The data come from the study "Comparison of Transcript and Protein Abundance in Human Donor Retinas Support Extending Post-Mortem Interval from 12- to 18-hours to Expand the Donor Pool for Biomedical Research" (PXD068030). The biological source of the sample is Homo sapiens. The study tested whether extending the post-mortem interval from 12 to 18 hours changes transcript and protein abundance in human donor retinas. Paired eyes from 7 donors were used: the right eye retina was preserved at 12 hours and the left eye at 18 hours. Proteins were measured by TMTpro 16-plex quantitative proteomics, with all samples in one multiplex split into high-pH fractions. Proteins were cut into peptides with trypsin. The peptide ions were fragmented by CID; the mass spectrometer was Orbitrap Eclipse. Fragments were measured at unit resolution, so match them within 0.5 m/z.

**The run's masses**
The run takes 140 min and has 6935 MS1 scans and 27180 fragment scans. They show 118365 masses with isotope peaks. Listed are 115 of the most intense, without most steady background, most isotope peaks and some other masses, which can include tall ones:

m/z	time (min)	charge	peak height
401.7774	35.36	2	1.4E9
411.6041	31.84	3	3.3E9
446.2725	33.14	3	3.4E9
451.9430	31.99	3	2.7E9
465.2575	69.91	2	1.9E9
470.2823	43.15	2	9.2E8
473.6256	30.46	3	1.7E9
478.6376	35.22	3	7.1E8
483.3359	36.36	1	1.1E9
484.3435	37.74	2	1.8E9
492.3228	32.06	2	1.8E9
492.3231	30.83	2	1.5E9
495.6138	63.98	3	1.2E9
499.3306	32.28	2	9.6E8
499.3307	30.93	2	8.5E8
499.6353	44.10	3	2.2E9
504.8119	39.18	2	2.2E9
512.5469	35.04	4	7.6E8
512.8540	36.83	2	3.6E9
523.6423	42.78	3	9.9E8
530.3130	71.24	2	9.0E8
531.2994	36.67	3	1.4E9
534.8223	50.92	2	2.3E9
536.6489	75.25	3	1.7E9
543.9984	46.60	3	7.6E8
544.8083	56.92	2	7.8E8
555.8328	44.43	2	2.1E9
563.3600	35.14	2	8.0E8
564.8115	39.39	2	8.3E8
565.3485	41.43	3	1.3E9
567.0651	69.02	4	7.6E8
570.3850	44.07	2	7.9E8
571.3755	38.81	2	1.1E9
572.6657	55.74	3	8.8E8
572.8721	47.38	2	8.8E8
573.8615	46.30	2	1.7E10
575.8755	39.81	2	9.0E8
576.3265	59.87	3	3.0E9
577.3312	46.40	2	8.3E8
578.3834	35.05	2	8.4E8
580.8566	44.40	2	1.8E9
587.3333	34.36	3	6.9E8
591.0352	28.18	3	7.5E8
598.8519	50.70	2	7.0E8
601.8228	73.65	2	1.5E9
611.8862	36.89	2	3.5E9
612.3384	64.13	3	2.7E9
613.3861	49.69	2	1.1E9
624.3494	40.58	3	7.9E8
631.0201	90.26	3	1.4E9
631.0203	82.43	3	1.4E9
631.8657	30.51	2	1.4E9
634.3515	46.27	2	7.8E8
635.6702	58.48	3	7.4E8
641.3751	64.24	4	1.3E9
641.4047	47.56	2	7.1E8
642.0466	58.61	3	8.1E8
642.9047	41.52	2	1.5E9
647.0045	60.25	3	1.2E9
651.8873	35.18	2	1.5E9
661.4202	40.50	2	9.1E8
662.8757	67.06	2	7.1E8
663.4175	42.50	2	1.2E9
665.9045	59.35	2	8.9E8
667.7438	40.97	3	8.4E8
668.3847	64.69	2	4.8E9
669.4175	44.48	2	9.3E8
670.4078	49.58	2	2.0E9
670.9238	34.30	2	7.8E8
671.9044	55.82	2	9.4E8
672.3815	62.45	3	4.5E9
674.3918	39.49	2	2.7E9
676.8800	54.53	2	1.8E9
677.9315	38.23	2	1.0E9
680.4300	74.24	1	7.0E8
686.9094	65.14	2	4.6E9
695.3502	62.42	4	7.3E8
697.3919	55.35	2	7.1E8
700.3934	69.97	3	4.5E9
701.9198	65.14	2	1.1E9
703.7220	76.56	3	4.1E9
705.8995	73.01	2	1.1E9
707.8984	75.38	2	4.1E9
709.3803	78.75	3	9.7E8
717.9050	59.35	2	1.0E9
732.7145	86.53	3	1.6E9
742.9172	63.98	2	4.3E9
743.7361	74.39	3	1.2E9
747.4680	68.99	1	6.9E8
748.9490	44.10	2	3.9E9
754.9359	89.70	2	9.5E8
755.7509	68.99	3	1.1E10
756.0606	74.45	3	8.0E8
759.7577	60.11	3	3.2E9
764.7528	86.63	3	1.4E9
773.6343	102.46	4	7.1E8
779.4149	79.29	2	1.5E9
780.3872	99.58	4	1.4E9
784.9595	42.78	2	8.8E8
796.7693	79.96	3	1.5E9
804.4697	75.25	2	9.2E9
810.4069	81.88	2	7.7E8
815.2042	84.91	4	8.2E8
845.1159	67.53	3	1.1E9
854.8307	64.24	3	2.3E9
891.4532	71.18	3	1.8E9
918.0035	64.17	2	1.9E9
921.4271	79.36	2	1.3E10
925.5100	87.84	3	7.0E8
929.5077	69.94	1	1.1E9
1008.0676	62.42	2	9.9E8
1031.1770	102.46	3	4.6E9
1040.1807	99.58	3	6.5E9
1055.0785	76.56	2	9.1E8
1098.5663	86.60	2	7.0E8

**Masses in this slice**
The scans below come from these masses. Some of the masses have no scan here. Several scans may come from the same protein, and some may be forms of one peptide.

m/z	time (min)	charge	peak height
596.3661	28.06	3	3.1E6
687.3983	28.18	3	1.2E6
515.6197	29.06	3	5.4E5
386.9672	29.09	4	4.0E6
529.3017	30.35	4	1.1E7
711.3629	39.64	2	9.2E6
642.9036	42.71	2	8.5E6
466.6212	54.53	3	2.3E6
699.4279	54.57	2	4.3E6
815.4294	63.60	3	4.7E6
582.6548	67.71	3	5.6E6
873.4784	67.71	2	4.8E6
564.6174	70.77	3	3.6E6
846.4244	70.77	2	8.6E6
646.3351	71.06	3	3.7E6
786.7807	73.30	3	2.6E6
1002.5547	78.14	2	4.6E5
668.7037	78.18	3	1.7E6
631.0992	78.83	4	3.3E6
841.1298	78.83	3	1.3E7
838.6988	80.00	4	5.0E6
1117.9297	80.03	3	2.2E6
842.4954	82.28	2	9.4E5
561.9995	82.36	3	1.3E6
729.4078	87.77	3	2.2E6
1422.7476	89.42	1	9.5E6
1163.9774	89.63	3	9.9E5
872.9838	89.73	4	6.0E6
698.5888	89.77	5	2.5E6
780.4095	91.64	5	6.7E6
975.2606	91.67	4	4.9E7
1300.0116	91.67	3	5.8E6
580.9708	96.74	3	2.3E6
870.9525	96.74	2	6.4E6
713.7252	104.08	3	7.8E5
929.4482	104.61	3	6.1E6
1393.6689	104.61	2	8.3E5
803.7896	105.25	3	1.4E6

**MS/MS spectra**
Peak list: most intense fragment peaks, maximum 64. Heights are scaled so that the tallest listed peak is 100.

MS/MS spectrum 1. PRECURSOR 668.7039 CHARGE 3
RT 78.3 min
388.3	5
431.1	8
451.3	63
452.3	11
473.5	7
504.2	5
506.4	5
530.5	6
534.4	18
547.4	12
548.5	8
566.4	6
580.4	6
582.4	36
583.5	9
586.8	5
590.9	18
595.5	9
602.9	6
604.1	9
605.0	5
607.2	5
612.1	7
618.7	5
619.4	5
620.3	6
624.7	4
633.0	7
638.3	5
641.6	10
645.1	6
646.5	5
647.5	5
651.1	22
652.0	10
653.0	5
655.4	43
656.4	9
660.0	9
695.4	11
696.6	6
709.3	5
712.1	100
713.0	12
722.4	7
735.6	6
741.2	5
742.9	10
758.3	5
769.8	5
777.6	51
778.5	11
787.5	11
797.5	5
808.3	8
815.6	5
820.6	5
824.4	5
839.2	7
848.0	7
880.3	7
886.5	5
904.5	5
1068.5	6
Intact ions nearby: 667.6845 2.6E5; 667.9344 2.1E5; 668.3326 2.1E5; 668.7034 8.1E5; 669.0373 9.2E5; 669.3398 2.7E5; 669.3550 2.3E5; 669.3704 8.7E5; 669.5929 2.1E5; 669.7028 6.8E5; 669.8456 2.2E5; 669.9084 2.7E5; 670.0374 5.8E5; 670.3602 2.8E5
Explained peaks:
- y1, 451.3
- y2, 582.4
- y3, 695.4
- y4, 824.4
- b5, 904.5
- b6²⁺, 534.4
- b7²⁺, 590.9
- b8²⁺, 655.4
- b9²⁺, 712.1
- b10²⁺, 777.6
- y1 iso1, 452.3
- y2 iso1, 583.5
- y3 iso1, 696.6
Matches:
* [TMTpro]-ENNELYLELMK[TMTpro] | 99%
Protein: Centrosomal protein of 135 kDa (CEP135, Q66GS9)

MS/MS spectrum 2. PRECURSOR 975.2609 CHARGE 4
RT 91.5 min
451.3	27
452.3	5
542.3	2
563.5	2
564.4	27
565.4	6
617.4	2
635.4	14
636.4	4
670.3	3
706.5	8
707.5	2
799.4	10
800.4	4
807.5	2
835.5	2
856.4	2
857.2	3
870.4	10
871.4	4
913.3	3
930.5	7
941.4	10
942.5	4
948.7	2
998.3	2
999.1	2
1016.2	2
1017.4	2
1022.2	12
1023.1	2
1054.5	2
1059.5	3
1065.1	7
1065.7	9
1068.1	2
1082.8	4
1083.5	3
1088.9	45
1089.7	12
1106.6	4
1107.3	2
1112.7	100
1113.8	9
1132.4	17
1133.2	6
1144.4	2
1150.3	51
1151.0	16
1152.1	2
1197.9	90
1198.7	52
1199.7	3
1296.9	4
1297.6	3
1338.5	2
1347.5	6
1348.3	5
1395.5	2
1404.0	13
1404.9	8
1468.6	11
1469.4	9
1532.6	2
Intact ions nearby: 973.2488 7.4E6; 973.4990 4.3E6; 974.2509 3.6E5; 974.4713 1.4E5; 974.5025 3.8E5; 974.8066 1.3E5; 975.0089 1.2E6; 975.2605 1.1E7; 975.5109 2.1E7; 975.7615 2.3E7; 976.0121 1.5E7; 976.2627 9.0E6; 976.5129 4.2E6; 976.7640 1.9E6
Explained peaks:
- y1, 451.3
- y2, 564.4
- y3, 635.4
- y4, 706.5
- y5, 835.5
- y26³⁺, 1065.7
- b18²⁺, 1197.9
- b20²⁺, 1296.9
- b21²⁺, 1347.5
- b22²⁺, 1404.0
- b23²⁺, 1468.6
- y3-H2O, 617.4
- b17²⁺ or y28³⁺, 1132.4
- y1 iso1, 452.3
- y2 iso1, 565.4
- y3 iso1, 636.4
- y4 iso1, 707.5
Matches:
* [TMTpro]-QAEAFLNNQEYVLAHTEMPTTLEGAEAAIK[TMTpro] | 99%
Protein: Spectrin beta chain, non-erythrocytic 1 (SPTBN1, Q01082)

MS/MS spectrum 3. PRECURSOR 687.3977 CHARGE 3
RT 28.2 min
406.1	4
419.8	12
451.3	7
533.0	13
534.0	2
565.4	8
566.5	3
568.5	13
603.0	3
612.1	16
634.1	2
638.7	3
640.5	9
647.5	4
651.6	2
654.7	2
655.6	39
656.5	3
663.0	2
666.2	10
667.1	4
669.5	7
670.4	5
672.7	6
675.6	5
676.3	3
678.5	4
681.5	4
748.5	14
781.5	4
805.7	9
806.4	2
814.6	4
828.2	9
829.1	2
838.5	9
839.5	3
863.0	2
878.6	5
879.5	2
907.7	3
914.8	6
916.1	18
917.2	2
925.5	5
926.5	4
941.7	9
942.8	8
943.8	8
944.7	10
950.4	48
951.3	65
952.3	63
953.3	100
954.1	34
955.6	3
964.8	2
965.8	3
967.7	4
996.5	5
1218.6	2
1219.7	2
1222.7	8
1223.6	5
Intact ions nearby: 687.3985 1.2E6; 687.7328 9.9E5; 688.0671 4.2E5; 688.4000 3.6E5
Explained peaks:
- y1, 451.3
- y2, 565.4
- y4, 781.5
- y6, 925.5
- y7, 996.5
- y10²⁺, 828.2
- b4²⁺, 533.0
- b5²⁺, 568.5
- b7²⁺, 640.5
- b9²⁺, 748.5
- b10²⁺, 805.7
- a3, 907.7
- y5²⁺ or b2²⁺, 419.8
- b6²⁺ or y9²⁺, 612.1
- y5 or b2, 838.5
- y2 iso1, 566.5
- y6 iso1, 926.5
Matches:
* [TMTpro]-TK[TMTpro]PEASGSENK[TMTpro] | 99%
Protein: Guanylate cyclase soluble subunit alpha-2 (GUCY1A2, P33402)

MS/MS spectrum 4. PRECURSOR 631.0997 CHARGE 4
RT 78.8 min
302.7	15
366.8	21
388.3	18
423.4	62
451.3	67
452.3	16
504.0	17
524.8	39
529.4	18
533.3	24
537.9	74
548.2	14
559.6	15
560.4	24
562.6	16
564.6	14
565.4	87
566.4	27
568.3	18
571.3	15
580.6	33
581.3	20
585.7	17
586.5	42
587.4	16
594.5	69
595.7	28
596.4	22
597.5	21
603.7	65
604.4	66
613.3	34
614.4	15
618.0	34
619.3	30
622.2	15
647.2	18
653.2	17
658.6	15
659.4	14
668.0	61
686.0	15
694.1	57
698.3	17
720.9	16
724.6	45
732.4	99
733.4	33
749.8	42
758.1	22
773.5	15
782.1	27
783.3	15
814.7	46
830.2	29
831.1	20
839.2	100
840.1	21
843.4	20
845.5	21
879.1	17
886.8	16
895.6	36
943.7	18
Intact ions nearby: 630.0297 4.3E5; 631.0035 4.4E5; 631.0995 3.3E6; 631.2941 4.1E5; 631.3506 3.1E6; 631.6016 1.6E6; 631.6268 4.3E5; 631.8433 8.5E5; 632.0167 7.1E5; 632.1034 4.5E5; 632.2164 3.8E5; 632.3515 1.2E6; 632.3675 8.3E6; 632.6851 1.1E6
Explained peaks:
- y1, 451.3
- y2, 565.4
- y8²⁺, 603.7
- y9²⁺, 668.0
- y10²⁺, 724.6
- y11²⁺, 782.1
- y12²⁺, 839.2
- y13²⁺, 895.6
- b2, 533.3
- b3, 604.4
- b4, 732.4
- b5, 845.5
- b8²⁺, 594.5
- b9²⁺, 658.6
- b10²⁺, 694.1
- b11²⁺, 758.1
- b12²⁺, 814.7
- b13²⁺, 879.1
- b14²⁺, 943.7
- y1 iso1, 452.3
- y2 iso1, 566.4
- b4 iso1, 733.4
Matches:
* [TMTpro]-DLAQINDLQAQLEEANK[TMTpro] | 99%
Protein: Unconventional myosin-XVIIIa (MYO18A, Q92614)

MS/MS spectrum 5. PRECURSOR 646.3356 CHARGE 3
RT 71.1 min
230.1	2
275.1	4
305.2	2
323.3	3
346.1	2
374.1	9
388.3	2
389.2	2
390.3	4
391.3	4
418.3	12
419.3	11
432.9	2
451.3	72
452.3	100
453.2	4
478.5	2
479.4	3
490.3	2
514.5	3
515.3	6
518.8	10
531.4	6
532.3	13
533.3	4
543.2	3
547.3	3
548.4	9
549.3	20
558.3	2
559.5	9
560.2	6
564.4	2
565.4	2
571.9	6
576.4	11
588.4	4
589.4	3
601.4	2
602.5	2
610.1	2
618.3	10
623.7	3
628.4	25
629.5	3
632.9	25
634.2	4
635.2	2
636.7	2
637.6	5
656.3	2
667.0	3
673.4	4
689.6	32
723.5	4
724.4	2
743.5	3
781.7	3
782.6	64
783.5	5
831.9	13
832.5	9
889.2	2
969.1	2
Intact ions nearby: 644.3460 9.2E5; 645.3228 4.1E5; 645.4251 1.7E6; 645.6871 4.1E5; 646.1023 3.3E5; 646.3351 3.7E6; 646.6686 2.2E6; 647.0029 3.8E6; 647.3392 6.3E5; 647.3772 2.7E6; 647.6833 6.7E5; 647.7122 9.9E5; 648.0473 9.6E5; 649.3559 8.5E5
Explained peaks:
- y1, 451.3
- y2, 588.4
- y6²⁺, 518.8
- y7²⁺, 576.4
- y8²⁺, 632.9
- y9²⁺, 689.6
- y10²⁺, 782.6
- y11²⁺, 831.9
- b2, 275.1
- b3, 374.1
- b4, 560.2
- b5, 673.4
- b4-NH3, 543.2
- b5-NH3, 656.3
- a4, 532.3
Matches:
* C[Carbamidomethyl]NVWILDGDLYHK[TMTpro] | 99%
Protein: Cytoplasmic dynein 1 light intermediate chain 1 (DYNC1LI1, Q9Y6G9) (or a close relative)

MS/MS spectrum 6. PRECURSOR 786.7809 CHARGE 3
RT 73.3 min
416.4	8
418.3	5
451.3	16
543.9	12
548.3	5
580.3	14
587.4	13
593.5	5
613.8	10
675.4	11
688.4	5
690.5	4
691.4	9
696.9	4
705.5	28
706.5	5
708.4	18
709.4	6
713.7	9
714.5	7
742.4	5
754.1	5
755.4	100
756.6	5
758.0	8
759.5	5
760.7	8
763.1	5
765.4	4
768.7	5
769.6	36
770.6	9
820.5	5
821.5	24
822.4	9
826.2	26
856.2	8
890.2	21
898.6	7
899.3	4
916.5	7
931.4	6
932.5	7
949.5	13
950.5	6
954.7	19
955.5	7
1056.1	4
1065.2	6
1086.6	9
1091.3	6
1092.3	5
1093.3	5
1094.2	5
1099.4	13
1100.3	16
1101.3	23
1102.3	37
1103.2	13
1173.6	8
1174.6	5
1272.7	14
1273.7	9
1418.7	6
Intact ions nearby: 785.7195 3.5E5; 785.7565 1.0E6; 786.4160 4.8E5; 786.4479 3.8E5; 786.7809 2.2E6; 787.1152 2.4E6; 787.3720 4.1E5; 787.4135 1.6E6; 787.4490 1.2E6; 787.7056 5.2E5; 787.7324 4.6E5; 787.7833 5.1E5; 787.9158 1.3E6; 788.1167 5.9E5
Explained peaks:
- y1, 451.3
- y2, 580.3
- y3, 708.4
- y4, 821.5
- y5, 949.5
- y6, 1086.6
- y6²⁺, 543.9
- y7²⁺, 593.5
- b1, 418.3
- b3, 675.4
- b5, 916.5
- b7, 1173.6
- b7²⁺, 587.4
- b8, 1272.7
- b9²⁺, 705.5
- b10²⁺, 769.6
- b11²⁺, 826.2
- b12²⁺, 890.2
- b13²⁺, 954.7
- y3-H2O, 690.5
- y3-NH3, 691.4
- y5-NH3, 932.5
- y3 iso1, 709.4
- y4 iso1, 822.4
- y5 iso1, 950.5
- b7 iso1, 1174.6
- b8 iso1, 1273.7
Matches:
* [TMTpro]-IQELQQEVHQLQEK[TMTpro] | 99%
Protein: Centrosomal protein of 135 kDa (CEP135, Q66GS9)

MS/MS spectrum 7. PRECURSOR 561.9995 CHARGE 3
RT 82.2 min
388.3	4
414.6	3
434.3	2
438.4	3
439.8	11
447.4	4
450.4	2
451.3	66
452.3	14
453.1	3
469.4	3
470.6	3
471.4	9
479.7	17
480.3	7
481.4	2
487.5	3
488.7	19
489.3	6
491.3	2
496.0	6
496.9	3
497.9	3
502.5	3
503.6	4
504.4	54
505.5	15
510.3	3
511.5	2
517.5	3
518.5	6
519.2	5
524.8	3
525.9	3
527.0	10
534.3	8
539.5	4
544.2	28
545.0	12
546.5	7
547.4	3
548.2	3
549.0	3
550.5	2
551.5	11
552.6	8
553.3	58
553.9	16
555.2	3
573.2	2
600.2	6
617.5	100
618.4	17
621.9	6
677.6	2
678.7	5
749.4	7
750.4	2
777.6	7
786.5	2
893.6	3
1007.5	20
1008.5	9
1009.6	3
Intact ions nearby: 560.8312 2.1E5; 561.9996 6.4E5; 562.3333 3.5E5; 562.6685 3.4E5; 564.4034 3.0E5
Explained peaks:
- y1, 451.3
- y3, 677.6
- b4, 749.4
- b5²⁺, 439.8
- b6, 1007.5
- b6²⁺, 504.4
- b8²⁺, 617.5
- y2-H2O, 546.5
- y1 iso1, 452.3
- b4 iso1, 750.4
- b6 iso1, 1008.5
Matches:
* [TMTpro]-EALMEEILK[TMTpro] | 95%
Protein: Protein bicaudal D homolog 1 (BICD1, Q96G01) (or a close relative)

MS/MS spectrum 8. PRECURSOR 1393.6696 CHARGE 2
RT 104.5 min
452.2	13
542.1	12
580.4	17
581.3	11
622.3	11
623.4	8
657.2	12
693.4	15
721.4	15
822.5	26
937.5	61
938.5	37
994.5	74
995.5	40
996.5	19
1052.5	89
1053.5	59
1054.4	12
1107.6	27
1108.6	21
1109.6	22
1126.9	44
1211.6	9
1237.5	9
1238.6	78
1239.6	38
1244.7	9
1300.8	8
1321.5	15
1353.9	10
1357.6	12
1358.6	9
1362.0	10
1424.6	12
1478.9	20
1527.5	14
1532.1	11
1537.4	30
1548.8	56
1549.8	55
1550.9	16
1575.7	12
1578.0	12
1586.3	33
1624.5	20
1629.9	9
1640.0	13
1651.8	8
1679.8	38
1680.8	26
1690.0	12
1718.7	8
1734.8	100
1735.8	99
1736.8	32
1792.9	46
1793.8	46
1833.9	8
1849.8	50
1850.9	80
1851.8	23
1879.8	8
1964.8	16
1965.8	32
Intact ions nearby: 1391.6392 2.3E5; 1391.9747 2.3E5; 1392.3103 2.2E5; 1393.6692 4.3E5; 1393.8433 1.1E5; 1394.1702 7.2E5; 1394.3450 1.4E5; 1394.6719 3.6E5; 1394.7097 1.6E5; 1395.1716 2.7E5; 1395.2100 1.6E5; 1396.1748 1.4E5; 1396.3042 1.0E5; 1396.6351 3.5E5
Explained peaks:
- y5, 622.3
- y6, 721.4
- y9, 994.5
- y10, 1107.6
- y13, 1548.8
- y15, 1734.8
- y16, 1849.8
- y17, 1964.8
- b1, 452.2
- b2, 580.4
- b3, 693.4
- b4, 822.5
- b6, 1052.5
- b7, 1109.6
- b11, 1679.8
- b12, 1792.9
- a9, 1357.6
- a11, 1651.8
- b5 or y8, 937.5
- y11 or b8, 1238.6
- y9 iso1, 995.5
- b6 iso1, 1053.5
- y10 iso1, 1108.6
- y13 iso1, 1549.8
- b11 iso1, 1680.8
- y15 iso1, 1735.8
- b12 iso1, 1793.8
Matches:
* [TMTpro]-FQLEDDGEFYMIGSEVGNYLR | 99%
Protein: SWI/SNF-related matrix-associated actin-dependent regulator of chromatin subfamily B member 1 (SMARCB1, Q12824)

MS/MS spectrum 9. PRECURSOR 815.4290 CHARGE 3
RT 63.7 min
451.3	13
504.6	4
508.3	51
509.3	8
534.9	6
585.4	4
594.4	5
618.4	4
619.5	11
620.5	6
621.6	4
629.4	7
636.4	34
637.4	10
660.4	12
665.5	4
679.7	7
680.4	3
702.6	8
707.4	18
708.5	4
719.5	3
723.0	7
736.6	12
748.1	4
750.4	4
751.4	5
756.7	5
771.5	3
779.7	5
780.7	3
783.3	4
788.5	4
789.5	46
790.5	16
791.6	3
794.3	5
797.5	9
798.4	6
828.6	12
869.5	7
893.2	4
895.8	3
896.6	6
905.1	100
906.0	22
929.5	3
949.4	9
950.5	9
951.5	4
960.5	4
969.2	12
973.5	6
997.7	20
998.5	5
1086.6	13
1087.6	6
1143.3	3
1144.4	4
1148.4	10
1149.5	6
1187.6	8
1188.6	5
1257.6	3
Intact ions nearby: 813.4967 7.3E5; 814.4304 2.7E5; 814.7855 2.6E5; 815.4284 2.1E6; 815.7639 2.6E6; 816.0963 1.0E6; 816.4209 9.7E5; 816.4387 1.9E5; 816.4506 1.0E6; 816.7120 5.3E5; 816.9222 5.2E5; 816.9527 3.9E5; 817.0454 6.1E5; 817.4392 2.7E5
Explained peaks:
- y1, 451.3
- y2, 508.3
- y3, 636.4
- y4, 707.4
- y6, 950.5
- y8, 1257.6
- y8²⁺, 629.4
- y10²⁺, 736.6
- y12²⁺, 828.6
- y13²⁺, 893.2
- b3, 660.4
- b4, 789.5
- b6, 973.5
- b7, 1086.6
- b8, 1187.6
- b8²⁺, 594.4
- b13²⁺, 905.1
- b14²⁺, 969.2
- b15²⁺, 997.7
- y3-H2O, 618.4
- y2 iso1, 509.3
- y3 iso1, 637.4
- y4 iso1, 708.5
- b4 iso1, 790.5
- y6 iso1, 951.5
- b7 iso1, 1087.6
- b8 iso1, 1188.6
Matches:
* [TMTpro]-NLQEPSLTC[Carbamidomethyl]FDQAQGK[TMTpro] | 99%
Protein: Regulator of G-protein signaling 8 (RGS8, P57771)

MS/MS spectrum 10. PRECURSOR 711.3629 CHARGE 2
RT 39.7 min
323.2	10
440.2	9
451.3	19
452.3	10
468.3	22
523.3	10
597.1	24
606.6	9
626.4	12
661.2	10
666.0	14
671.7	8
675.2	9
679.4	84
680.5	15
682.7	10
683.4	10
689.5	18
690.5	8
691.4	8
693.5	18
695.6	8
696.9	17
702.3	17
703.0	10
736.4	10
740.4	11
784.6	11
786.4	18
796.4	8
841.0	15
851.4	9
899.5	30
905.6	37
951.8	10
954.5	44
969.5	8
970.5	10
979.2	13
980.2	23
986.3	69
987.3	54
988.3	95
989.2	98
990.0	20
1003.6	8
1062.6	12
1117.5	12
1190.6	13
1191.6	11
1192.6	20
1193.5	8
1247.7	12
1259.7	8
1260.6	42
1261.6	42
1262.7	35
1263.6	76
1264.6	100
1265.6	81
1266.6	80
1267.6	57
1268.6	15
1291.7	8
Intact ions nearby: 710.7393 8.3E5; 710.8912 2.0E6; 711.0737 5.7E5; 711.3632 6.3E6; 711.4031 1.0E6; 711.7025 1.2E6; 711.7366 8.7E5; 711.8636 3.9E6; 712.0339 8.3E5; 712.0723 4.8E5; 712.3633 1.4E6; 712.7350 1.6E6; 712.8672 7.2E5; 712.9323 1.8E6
Explained peaks:
- y4, 523.3
- y6, 796.4
- y8, 954.5
- b1, 468.3
- b3, 626.4
- b4, 786.4
- b5, 899.5
- b6, 1062.6
- b7, 1190.6
- b8, 1247.7
- a1, 440.2
- precursor-H2O²⁺, 702.3
- b7 iso1, 1191.6
Matches:
* [TMTpro]-YGTC[Carbamidomethyl]IYQGR | 90%
Protein: Neutrophil defensin 3 (DEFA3, P59666) (or a close relative)

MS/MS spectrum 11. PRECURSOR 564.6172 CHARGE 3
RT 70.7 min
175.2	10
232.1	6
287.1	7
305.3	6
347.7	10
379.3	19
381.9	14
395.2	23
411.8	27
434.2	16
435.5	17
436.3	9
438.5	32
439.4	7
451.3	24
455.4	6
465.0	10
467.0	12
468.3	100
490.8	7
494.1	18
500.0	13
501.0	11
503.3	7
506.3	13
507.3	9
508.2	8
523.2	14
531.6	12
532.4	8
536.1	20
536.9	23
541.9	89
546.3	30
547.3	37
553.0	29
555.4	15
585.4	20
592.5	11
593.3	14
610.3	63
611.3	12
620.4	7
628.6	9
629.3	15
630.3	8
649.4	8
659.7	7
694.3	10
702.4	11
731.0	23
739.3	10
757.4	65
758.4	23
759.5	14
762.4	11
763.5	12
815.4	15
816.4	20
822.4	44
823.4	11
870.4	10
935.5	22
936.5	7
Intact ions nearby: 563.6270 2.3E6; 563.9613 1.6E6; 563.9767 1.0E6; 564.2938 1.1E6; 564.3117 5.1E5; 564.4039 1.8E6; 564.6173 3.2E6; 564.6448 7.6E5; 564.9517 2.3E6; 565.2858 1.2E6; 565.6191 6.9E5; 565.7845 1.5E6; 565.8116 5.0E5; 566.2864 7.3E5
Explained peaks:
- y1, 175.2
- y2, 232.1
- y3, 395.2
- y4, 523.2
- y5, 610.3
- y6, 757.4
- y6²⁺, 379.3
- y7, 870.4
- y8²⁺, 500.0
- b1, 434.2
- b3, 694.3
- b4, 822.4
- b5, 935.5
- b5²⁺, 468.3
- b6²⁺, 541.9
- b7²⁺, 585.4
- b8²⁺, 649.4
- b9²⁺, 731.0
- y8-H2O²⁺, 490.8
- b2-H2O, 547.3
- y5 iso1, 611.3
- y6 iso1, 758.4
- b4 iso1, 823.4
- b5 iso1, 936.5
Matches:
* [TMTpro]-EMEQLFSQYGR | 99%
Protein: ELAV-like protein 3 (ELAVL3, Q14576)

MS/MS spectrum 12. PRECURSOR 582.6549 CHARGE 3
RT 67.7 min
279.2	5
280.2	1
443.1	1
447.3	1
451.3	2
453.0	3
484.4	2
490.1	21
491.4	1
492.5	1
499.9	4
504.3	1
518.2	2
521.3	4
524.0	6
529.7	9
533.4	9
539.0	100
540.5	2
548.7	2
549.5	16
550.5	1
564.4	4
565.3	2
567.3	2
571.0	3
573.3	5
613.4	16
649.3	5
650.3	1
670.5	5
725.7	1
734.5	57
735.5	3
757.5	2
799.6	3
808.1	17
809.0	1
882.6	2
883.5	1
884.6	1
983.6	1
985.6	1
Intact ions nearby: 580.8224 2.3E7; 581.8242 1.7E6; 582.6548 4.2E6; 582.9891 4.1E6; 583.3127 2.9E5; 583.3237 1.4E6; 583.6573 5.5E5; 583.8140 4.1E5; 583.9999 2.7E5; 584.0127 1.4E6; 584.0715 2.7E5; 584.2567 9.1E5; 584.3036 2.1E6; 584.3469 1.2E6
Explained peaks:
- y2, 279.2
- y4, 521.3
- y5, 649.3
- b6²⁺, 499.9
- b7²⁺, 549.5
- b8²⁺, 613.4
- b9²⁺, 670.5
- b10²⁺, 734.5
- b11²⁺, 808.1
- y5 iso1, 650.3
Matches:
* [TMTpro]-SHVEQLVQNQFI | 99%
Protein: Threonine synthase-like 1 (THNSL1, Q8IYQ7)

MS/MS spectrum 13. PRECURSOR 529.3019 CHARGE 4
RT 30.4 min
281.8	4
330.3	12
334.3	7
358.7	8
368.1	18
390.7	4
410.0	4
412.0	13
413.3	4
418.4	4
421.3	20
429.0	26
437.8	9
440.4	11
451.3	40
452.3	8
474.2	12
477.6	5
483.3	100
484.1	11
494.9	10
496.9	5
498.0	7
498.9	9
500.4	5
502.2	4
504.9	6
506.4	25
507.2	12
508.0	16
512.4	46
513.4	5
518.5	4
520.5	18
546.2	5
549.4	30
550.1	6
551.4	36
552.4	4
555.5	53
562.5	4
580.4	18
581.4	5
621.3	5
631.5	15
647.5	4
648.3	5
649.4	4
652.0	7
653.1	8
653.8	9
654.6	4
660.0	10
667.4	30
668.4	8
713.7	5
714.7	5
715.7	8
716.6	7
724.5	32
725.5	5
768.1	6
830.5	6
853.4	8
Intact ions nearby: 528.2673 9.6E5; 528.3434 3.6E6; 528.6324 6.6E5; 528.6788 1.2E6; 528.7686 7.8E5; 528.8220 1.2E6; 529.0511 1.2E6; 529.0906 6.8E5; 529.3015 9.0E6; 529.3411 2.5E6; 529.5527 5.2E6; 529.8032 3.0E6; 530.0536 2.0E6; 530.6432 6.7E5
Explained peaks:
- y1, 451.3
- y2, 580.4
- y3, 667.4
- y5, 853.4
- b2²⁺, 437.8
- b3²⁺, 494.9
- b4²⁺, 551.4
- b5²⁺, 631.5
- b6²⁺, 660.0
- b6³⁺, 440.4
- b7²⁺, 724.5
- b7³⁺, 483.3
- b8²⁺, 768.1
- b8³⁺, 512.4
- b9³⁺, 555.5
- y1 iso1, 452.3
- y2 iso1, 581.4
- y3 iso1, 668.4
Matches:
* [TMTpro]-K[TMTpro]HNLC[Carbamidomethyl]GESEK[TMTpro] | 99%
Protein: Glutathione S-transferase Mu 2 (GSTM2, P28161)

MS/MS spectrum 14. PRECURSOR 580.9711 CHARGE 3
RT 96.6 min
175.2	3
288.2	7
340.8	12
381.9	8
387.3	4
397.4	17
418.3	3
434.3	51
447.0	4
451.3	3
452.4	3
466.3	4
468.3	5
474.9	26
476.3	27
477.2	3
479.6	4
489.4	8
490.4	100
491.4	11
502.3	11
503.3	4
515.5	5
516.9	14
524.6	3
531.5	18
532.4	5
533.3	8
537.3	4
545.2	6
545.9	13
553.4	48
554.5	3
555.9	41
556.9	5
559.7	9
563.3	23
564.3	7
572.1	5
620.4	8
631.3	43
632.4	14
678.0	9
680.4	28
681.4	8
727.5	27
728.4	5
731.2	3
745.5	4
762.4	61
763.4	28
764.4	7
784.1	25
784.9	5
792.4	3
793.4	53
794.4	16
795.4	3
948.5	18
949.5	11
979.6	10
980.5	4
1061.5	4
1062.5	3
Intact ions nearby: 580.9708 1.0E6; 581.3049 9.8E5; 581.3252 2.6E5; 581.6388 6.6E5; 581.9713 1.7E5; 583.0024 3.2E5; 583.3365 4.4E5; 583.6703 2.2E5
Explained peaks:
- y1, 175.2
- y2, 288.2
- y3, 387.3
- y4, 502.3
- y5, 631.3
- y6, 762.4
- y6²⁺, 381.9
- y7, 948.5
- y7²⁺, 474.9
- y8, 1061.5
- y8²⁺, 531.5
- b2, 533.3
- b3, 680.4
- b3²⁺, 340.8
- b4, 793.4
- b4²⁺, 397.4
- b5, 979.6
- b5²⁺, 490.4
- b6²⁺, 555.9
- b7²⁺, 620.4
- b8²⁺, 678.0
- b9²⁺, 727.5
- b10²⁺, 784.1
- y4 iso1, 503.3
- y5 iso1, 632.4
- b3 iso1, 681.4
- y6 iso1, 763.4
- b4 iso1, 794.4
- y7 iso1, 949.5
- b5 iso1, 980.5
- y8 iso1, 1062.5
Matches:
* [TMTpro]-DLM[Oxidation]LWMEDVIR | 99%
Protein: Spectrin beta chain, non-erythrocytic 1 (SPTBN1, Q01082)

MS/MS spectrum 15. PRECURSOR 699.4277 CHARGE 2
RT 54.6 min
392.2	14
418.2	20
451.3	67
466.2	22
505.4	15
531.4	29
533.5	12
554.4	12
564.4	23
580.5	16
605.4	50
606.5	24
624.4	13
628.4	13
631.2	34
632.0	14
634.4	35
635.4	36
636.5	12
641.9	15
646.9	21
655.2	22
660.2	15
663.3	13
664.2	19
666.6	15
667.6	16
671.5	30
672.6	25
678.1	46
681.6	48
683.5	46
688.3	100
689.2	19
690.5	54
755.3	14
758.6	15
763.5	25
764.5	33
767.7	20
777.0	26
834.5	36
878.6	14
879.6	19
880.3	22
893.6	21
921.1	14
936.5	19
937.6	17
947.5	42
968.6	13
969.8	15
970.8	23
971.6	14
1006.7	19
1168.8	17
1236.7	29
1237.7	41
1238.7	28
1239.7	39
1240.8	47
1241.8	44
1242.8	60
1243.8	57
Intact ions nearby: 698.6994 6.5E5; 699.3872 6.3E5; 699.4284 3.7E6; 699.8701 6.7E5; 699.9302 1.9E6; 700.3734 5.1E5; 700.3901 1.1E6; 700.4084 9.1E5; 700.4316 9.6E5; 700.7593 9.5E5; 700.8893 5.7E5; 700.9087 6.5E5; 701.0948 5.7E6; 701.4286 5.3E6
Explained peaks:
- y1, 451.3
- y2, 564.4
- y3, 635.4
- y4, 764.5
- y5, 893.6
- y6, 1006.7
- b1, 392.2
- b2, 505.4
- b3, 634.4
- b4, 763.5
- b5, 834.5
- b6, 947.5
- precursor-H2O²⁺, 690.5
- y3 iso1, 636.5
Matches:
* [TMTpro]-SLEEALK[TMTpro] | 99%
Protein: Transmembrane protein 214 (TMEM214, Q6NUQ4)

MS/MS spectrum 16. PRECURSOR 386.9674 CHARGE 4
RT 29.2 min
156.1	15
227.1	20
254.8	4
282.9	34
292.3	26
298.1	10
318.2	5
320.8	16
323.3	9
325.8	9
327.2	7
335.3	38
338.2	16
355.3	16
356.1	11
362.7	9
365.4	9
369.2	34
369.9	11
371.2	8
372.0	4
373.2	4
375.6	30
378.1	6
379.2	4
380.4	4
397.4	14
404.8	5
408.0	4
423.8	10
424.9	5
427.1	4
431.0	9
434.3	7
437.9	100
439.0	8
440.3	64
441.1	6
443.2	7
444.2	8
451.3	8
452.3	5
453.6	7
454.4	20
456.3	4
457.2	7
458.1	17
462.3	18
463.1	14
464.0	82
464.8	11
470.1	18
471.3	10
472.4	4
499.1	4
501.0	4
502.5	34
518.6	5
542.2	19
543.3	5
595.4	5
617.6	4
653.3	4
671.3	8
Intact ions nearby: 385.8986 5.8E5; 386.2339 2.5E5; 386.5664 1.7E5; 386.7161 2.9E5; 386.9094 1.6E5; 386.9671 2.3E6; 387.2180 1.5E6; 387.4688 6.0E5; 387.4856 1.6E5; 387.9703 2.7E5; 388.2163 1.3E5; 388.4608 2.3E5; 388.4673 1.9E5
Explained peaks:
- y1, 156.1
- y2, 227.1
- y4, 542.2
- y5, 671.3
- y6²⁺, 404.8
- b1²⁺, 369.2
- b2²⁺, 437.9
- b3²⁺, 502.5
- b4²⁺, 595.4
- b5³⁺, 440.3
- b6³⁺, 464.0
- y3-H2O, 338.2
- y4 iso1, 543.3
Matches:
* [TMTpro]-K[TMTpro]HEWEAH | 99%
Protein: Spectrin beta chain, non-erythrocytic 1 (SPTBN1, Q01082)

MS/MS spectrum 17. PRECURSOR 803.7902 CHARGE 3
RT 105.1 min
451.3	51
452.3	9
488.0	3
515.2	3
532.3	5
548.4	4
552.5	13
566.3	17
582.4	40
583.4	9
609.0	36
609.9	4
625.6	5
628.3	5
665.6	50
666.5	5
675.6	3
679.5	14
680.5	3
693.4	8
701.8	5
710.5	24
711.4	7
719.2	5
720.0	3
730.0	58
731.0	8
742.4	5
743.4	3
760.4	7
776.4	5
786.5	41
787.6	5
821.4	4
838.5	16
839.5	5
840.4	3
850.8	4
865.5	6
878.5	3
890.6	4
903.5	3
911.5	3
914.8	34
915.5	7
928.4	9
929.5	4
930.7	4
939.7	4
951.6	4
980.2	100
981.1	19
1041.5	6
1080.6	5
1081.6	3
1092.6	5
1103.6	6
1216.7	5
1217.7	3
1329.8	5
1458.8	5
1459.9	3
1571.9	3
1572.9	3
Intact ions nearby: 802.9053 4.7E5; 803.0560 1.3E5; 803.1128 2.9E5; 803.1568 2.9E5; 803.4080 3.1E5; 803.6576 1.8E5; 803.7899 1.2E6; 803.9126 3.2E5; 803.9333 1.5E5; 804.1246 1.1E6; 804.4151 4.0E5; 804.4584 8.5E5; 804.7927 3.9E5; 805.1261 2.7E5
Explained peaks:
- y1, 451.3
- y2, 582.4
- y3, 710.5
- y4, 838.5
- y5, 951.6
- y6, 1080.6
- y13²⁺, 939.7
- b2, 532.3
- b5, 903.5
- b7, 1103.6
- b7²⁺, 552.5
- b8, 1216.7
- b8²⁺, 609.0
- b9, 1329.8
- b9²⁺, 665.6
- b10, 1458.8
- b10²⁺, 730.0
- b11, 1571.9
- b11²⁺, 786.5
- b13²⁺, 914.8
- b14²⁺, 980.2
- y3-NH3, 693.4
- y4-NH3, 821.4
- y1 iso1, 452.3
- y2 iso1, 583.4
- y3 iso1, 711.4
- y4 iso1, 839.5
- y6 iso1, 1081.6
- b8 iso1, 1217.7
- b10 iso1, 1459.9
- b11 iso1, 1572.9
Matches:
* [TMTpro]-VQELEAELLELQQMK[TMTpro] | 99%
Protein: Cerebellar degeneration-related protein 2-like (CDR2L, Q86X02)

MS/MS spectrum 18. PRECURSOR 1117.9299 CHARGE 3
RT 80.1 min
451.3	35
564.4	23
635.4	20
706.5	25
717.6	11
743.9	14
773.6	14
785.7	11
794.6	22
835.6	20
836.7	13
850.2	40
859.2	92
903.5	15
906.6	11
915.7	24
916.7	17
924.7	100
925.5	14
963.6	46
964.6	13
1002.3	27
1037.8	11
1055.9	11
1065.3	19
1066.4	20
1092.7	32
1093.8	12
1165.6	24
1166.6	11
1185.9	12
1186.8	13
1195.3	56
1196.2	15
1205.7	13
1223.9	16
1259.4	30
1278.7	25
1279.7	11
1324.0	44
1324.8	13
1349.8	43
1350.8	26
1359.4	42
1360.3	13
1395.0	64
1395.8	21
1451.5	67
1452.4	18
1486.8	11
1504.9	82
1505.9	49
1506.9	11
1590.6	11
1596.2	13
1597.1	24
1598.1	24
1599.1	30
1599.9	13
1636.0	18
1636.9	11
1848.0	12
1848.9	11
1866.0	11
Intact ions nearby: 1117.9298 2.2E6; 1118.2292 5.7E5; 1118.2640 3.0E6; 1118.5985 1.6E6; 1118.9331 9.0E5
Compared with scan 2, this peptide measures about 546.25 Da lighter. Recurring here: scan 2's y1, y2, y3, y4 and y5. Shifted by that mass, divided by the ion's charge: that scan's b18²⁺ to 924.7 (b13²⁺ here), b23²⁺ to 1195.3 (b18²⁺ here).
Explained peaks:
- y1, 451.3
- y2, 564.4
- y3, 635.4
- y4, 706.5
- y5, 835.6
- y6, 906.6
- y7, 963.6
- y8, 1092.7
- y9, 1205.7
- y12, 1504.9
- y13, 1636.0
- y15, 1866.0
- y16²⁺, 1002.3
- y17²⁺, 1037.8
- b5, 903.5
- b6, 1066.4
- b7, 1165.6
- b8, 1278.7
- b9, 1349.8
- b10, 1486.8
- b11²⁺, 794.6
- b12²⁺, 859.2
- b13, 1848.0
- b13²⁺, 924.7
- b18²⁺, 1195.3
- b19²⁺, 1223.9
- b20²⁺, 1259.4
- b21²⁺, 1324.0
- b22²⁺, 1359.4
- b23²⁺, 1395.0
- b24²⁺, 1451.5
- b12-H2O²⁺, 850.2
- b16-H2O²⁺, 1065.3
- b10²⁺ or y12-H2O²⁺, 743.9
- y5 iso1, 836.7
- y7 iso1, 964.6
- y8 iso1, 1093.8
- b7 iso1, 1166.6
- b8 iso1, 1279.7
- b9 iso1, 1350.8
- y12 iso1, 1505.9
- y13 iso1, 1636.9
- b13 iso1, 1848.9
Matches:
* [TMTpro]-LNNQEYVLAHTEMPTTLEGAEAAIK[TMTpro] | 99%
Protein: Spectrin beta chain, non-erythrocytic 1 (SPTBN1, Q01082)

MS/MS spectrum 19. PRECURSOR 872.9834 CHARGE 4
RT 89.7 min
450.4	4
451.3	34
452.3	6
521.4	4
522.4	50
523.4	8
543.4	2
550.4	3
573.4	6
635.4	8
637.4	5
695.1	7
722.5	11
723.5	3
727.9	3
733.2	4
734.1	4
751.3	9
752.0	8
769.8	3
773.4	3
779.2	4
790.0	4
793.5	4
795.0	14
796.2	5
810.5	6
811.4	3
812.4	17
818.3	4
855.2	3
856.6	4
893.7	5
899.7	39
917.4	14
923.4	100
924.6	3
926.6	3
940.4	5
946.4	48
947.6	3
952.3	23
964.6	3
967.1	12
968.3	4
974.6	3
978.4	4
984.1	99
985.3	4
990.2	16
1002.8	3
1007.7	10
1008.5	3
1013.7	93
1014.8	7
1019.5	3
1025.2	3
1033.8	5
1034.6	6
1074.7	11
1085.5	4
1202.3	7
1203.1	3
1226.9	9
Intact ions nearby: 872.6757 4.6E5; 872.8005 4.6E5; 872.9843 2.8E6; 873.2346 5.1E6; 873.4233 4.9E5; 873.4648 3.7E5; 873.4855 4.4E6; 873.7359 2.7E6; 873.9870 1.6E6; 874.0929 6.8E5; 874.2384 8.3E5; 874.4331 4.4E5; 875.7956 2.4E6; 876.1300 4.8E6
Explained peaks:
- y1, 451.3
- y2, 522.4
- y3, 635.4
- y4, 722.5
- y5, 793.5
- b12²⁺, 795.0
- b15²⁺, 967.1
- b17²⁺, 1226.9
- y7-H2O, 1019.5
- y1 iso1, 452.3
- y2 iso1, 523.4
- y4 iso1, 723.5
Matches:
* [TMTpro]-VVSLEAELQDISSQESK[TMTpro]DEASLAK[TMTpro] | 90%
Protein: Unconventional myosin-XVIIIa (MYO18A, Q92614)

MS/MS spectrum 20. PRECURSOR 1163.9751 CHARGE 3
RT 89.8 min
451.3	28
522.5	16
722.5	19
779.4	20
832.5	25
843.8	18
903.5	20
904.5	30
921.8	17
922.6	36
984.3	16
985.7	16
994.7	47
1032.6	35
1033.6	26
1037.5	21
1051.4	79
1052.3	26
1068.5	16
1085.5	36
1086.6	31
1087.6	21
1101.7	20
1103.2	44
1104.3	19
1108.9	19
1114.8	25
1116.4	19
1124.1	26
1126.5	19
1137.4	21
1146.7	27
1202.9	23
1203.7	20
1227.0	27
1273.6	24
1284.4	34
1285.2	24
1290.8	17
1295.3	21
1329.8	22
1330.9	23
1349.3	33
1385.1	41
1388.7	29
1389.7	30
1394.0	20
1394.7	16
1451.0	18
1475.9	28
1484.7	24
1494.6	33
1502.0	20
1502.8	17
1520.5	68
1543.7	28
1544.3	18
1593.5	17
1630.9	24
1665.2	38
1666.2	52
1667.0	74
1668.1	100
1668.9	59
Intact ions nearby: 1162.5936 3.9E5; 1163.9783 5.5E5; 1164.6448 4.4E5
Explained peaks:
- y1, 451.3
- y2, 522.5
- y4, 722.5
- y6, 922.6
- y7, 1037.5
- y14²⁺, 1051.4
- y19²⁺, 1329.8
- y21²⁺, 1451.0
- y22²⁺, 1494.6
- y23²⁺, 1543.7
- b5, 832.5
- b6, 903.5
- b7, 1032.6
- b9, 1273.6
- b10, 1388.7
- b11, 1502.0
- b17²⁺, 1227.0
- b19²⁺, 1349.3
- b20²⁺, 1385.1
- b23²⁺, 1520.5
- y6-H2O, 904.5
- b22-H2O²⁺, 1475.9
- b22²⁺ or b11-NH3, 1484.7
- b7 iso1, 1033.6
- b10 iso1, 1389.7
- b11 iso1, 1502.8
Matches:
* [TMTpro]-VVSLEAELQDISSQ[Deamidated]ESK[TMTpro]DEASLAK[TMTpro] | 45%
* [TMTpro]-VVSLEAELQ[Deamidated]DISSQESK[TMTpro]DEASLAK[TMTpro] | 35%
The fragments leave the site open.
Protein: Unconventional myosin-XVIIIa (MYO18A, Q92614), if the peptide is right

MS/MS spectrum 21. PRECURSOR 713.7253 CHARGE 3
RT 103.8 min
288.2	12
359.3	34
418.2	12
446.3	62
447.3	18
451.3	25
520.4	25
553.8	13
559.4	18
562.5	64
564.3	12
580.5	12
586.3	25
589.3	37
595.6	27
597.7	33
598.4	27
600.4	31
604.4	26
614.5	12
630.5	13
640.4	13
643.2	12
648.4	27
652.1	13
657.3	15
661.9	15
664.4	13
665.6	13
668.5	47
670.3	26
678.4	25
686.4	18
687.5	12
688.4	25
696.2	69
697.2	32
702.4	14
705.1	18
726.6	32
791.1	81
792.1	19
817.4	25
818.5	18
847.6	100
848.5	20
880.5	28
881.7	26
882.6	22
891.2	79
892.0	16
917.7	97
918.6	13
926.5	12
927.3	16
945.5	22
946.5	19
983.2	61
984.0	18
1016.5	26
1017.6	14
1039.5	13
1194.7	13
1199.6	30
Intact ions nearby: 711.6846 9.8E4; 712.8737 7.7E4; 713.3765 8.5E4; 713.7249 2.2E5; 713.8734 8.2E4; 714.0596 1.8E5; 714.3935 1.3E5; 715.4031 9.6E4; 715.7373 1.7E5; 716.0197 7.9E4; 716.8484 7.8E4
Explained peaks:
- y2, 288.2
- y3, 359.3
- y4, 446.3
- y5, 559.4
- y6, 688.4
- y7, 817.4
- y8, 945.5
- y9, 1016.5
- y11²⁺, 630.5
- b1, 418.2
- b3, 604.4
- b5, 880.5
- b7²⁺, 562.5
- b8, 1194.7
- b8²⁺, 597.7
- b9²⁺, 661.9
- b10²⁺, 726.6
- b11²⁺, 791.1
- b12²⁺, 847.6
- b13²⁺, 891.2
- b14²⁺, 926.5
- b15²⁺, 983.2
- b14-H2O²⁺, 917.7
- y4 iso1, 447.3
- y9 iso1, 1017.6
Matches:
* [TMTpro]-LSVLYNEAQEELSALR | 99%
Protein: Centrosomal protein of 135 kDa (CEP135, Q66GS9)

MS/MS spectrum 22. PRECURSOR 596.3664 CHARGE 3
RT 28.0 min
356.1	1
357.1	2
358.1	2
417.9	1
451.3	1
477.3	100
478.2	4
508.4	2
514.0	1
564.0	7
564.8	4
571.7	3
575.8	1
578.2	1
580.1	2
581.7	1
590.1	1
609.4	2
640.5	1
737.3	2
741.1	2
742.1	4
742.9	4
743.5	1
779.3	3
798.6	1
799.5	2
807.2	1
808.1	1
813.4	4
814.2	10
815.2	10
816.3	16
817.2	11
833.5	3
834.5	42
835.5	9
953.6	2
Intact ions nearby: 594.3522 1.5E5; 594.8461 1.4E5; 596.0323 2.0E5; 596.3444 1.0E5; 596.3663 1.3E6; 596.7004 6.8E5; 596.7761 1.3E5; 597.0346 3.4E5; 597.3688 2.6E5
Explained peaks:
- y3, 609.4
- y5, 834.5
- b3, 953.6
- b3²⁺, 477.3
- y5 iso1, 835.5
Matches:
* [TMTpro]-K[TMTpro]TDPQTGK[TMTpro] | 99%
Protein: Glycerol-3-phosphate dehydrogenase, mitochondrial (GPD2, P43304)

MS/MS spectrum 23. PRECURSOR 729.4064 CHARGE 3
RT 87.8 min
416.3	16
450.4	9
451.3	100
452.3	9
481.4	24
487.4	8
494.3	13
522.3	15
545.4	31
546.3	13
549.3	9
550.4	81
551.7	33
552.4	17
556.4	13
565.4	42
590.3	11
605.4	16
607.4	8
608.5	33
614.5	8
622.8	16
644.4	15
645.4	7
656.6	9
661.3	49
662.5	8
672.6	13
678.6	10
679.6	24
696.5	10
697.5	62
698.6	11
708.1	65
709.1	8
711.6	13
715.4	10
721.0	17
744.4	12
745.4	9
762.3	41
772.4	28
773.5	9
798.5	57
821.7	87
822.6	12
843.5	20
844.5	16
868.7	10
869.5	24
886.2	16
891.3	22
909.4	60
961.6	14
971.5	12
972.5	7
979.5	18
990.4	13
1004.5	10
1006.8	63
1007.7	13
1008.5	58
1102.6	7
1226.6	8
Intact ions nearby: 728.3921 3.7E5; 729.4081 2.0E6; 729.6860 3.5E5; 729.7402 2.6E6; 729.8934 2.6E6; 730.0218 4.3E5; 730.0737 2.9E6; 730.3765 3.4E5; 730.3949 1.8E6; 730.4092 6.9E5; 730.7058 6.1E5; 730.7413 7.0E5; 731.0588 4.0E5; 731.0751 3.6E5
Explained peaks:
- y3, 416.3
- y4, 545.4
- y5, 644.4
- y6, 772.4
- y7, 843.5
- y8, 971.5
- y10²⁺, 607.4
- b7, 1102.6
- b8²⁺, 608.5
- b9²⁺, 672.6
- b10²⁺, 708.1
- b12²⁺, 821.7
- b13²⁺, 886.2
- b15²⁺, 1006.8
- y5 iso1, 645.4
- y6 iso1, 773.5
- y8 iso1, 972.5
Matches:
* [TMTpro]-LQAQVEELQAQVEQLR | 90%
Protein: Cerebellar degeneration-related protein 2-like (CDR2L, Q86X02)

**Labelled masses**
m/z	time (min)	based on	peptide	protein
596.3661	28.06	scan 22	[TMTpro]-K[TMTpro]TDPQTGK[TMTpro]	GPD2
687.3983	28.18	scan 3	[TMTpro]-TK[TMTpro]PEASGSENK[TMTpro]	GUCY1A2
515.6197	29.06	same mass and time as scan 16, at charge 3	[TMTpro]-K[TMTpro]HEWEAH	SPTBN1
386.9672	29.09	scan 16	[TMTpro]-K[TMTpro]HEWEAH	SPTBN1
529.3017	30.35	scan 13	[TMTpro]-K[TMTpro]HNLC[Carbamidomethyl]GESEK[TMTpro]	GSTM2
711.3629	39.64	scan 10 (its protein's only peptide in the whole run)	[TMTpro]-YGTC[Carbamidomethyl]IYQGR	DEFA3 (or a close relative) (rests on one peptide)
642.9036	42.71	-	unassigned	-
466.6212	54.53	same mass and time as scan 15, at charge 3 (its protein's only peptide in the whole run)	[TMTpro]-SLEEALK[TMTpro]	TMEM214 (rests on one peptide)
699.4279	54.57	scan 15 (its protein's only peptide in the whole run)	[TMTpro]-SLEEALK[TMTpro]	TMEM214 (rests on one peptide)
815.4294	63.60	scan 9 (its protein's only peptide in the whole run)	[TMTpro]-NLQEPSLTC[Carbamidomethyl]FDQAQGK[TMTpro]	RGS8 (rests on one peptide)
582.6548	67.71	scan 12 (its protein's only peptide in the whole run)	[TMTpro]-SHVEQLVQNQFI	THNSL1 (rests on one peptide)
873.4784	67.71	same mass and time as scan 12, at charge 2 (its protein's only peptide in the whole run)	[TMTpro]-SHVEQLVQNQFI	THNSL1 (rests on one peptide)
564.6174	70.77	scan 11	[TMTpro]-EMEQLFSQYGR	ELAVL3
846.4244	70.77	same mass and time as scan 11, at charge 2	[TMTpro]-EMEQLFSQYGR	ELAVL3
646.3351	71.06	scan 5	C[Carbamidomethyl]NVWILDGDLYHK[TMTpro]	DYNC1LI1 (or a close relative)
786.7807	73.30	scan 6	[TMTpro]-IQELQQEVHQLQEK[TMTpro]	CEP135
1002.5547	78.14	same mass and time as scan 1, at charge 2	[TMTpro]-ENNELYLELMK[TMTpro]	CEP135
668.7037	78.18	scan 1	[TMTpro]-ENNELYLELMK[TMTpro]	CEP135
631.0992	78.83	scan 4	[TMTpro]-DLAQINDLQAQLEEANK[TMTpro]	MYO18A
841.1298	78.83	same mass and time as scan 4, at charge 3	[TMTpro]-DLAQINDLQAQLEEANK[TMTpro]	MYO18A
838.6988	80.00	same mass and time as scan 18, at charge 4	[TMTpro]-LNNQEYVLAHTEMPTTLEGAEAAIK[TMTpro]	SPTBN1
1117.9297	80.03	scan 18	[TMTpro]-LNNQEYVLAHTEMPTTLEGAEAAIK[TMTpro]	SPTBN1
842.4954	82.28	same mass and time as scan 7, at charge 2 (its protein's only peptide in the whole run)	[TMTpro]-EALMEEILK[TMTpro]	BICD1 (or a close relative) (rests on one peptide)
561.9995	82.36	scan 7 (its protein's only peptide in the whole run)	[TMTpro]-EALMEEILK[TMTpro]	BICD1 (or a close relative) (rests on one peptide)
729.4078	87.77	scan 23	[TMTpro]-LQAQVEELQAQVEQLR	CDR2L
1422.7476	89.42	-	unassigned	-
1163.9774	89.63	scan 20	[TMTpro]-VVSLEAELQDISSQ[Deamidated]ESK[TMTpro]DEASLAK[TMTpro] (only a guess)	MYO18A, if the peptide is right
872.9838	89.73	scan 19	[TMTpro]-VVSLEAELQDISSQESK[TMTpro]DEASLAK[TMTpro]	MYO18A
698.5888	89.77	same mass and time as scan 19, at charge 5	[TMTpro]-VVSLEAELQDISSQESK[TMTpro]DEASLAK[TMTpro]	MYO18A
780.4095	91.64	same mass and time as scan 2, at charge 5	[TMTpro]-QAEAFLNNQEYVLAHTEMPTTLEGAEAAIK[TMTpro]	SPTBN1
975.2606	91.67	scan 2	[TMTpro]-QAEAFLNNQEYVLAHTEMPTTLEGAEAAIK[TMTpro]	SPTBN1
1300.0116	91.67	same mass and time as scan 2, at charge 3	[TMTpro]-QAEAFLNNQEYVLAHTEMPTTLEGAEAAIK[TMTpro]	SPTBN1
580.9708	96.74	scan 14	[TMTpro]-DLM[Oxidation]LWMEDVIR	SPTBN1
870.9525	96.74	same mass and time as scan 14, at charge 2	[TMTpro]-DLM[Oxidation]LWMEDVIR	SPTBN1
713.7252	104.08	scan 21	[TMTpro]-LSVLYNEAQEELSALR	CEP135
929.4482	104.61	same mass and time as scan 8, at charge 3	[TMTpro]-FQLEDDGEFYMIGSEVGNYLR	SMARCB1
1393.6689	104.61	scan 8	[TMTpro]-FQLEDDGEFYMIGSEVGNYLR	SMARCB1
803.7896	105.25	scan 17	[TMTpro]-VQELEAELLELQQMK[TMTpro]	CDR2L

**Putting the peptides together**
- Scans 1, 6 and 21: 3 peptides of Centrosomal protein of 135 kDa (CEP135, Q66GS9). These scans cover residues 81-91, 206-219 and 536-551 of its 1140 residues.
- Scans 2, 14, 16 and 18: 4 peptides of Spectrin beta chain, non-erythrocytic 1 (SPTBN1, Q01082). These scans cover residues 1180-1209, 1922-1932 and 2207-2213 of its 2364 residues.
- Scans 4 and 19: 2 peptides of Unconventional myosin-XVIIIa (MYO18A, Q92614). These scans cover residues 1516-1539 and 1772-1788 of its 2054 residues. Scan 20 may belong here too.
- Scans 17 and 23: 2 peptides of Cerebellar degeneration-related protein 2-like (CDR2L, Q86X02). These scans cover residues 122-137 and 244-258 of its 465 residues.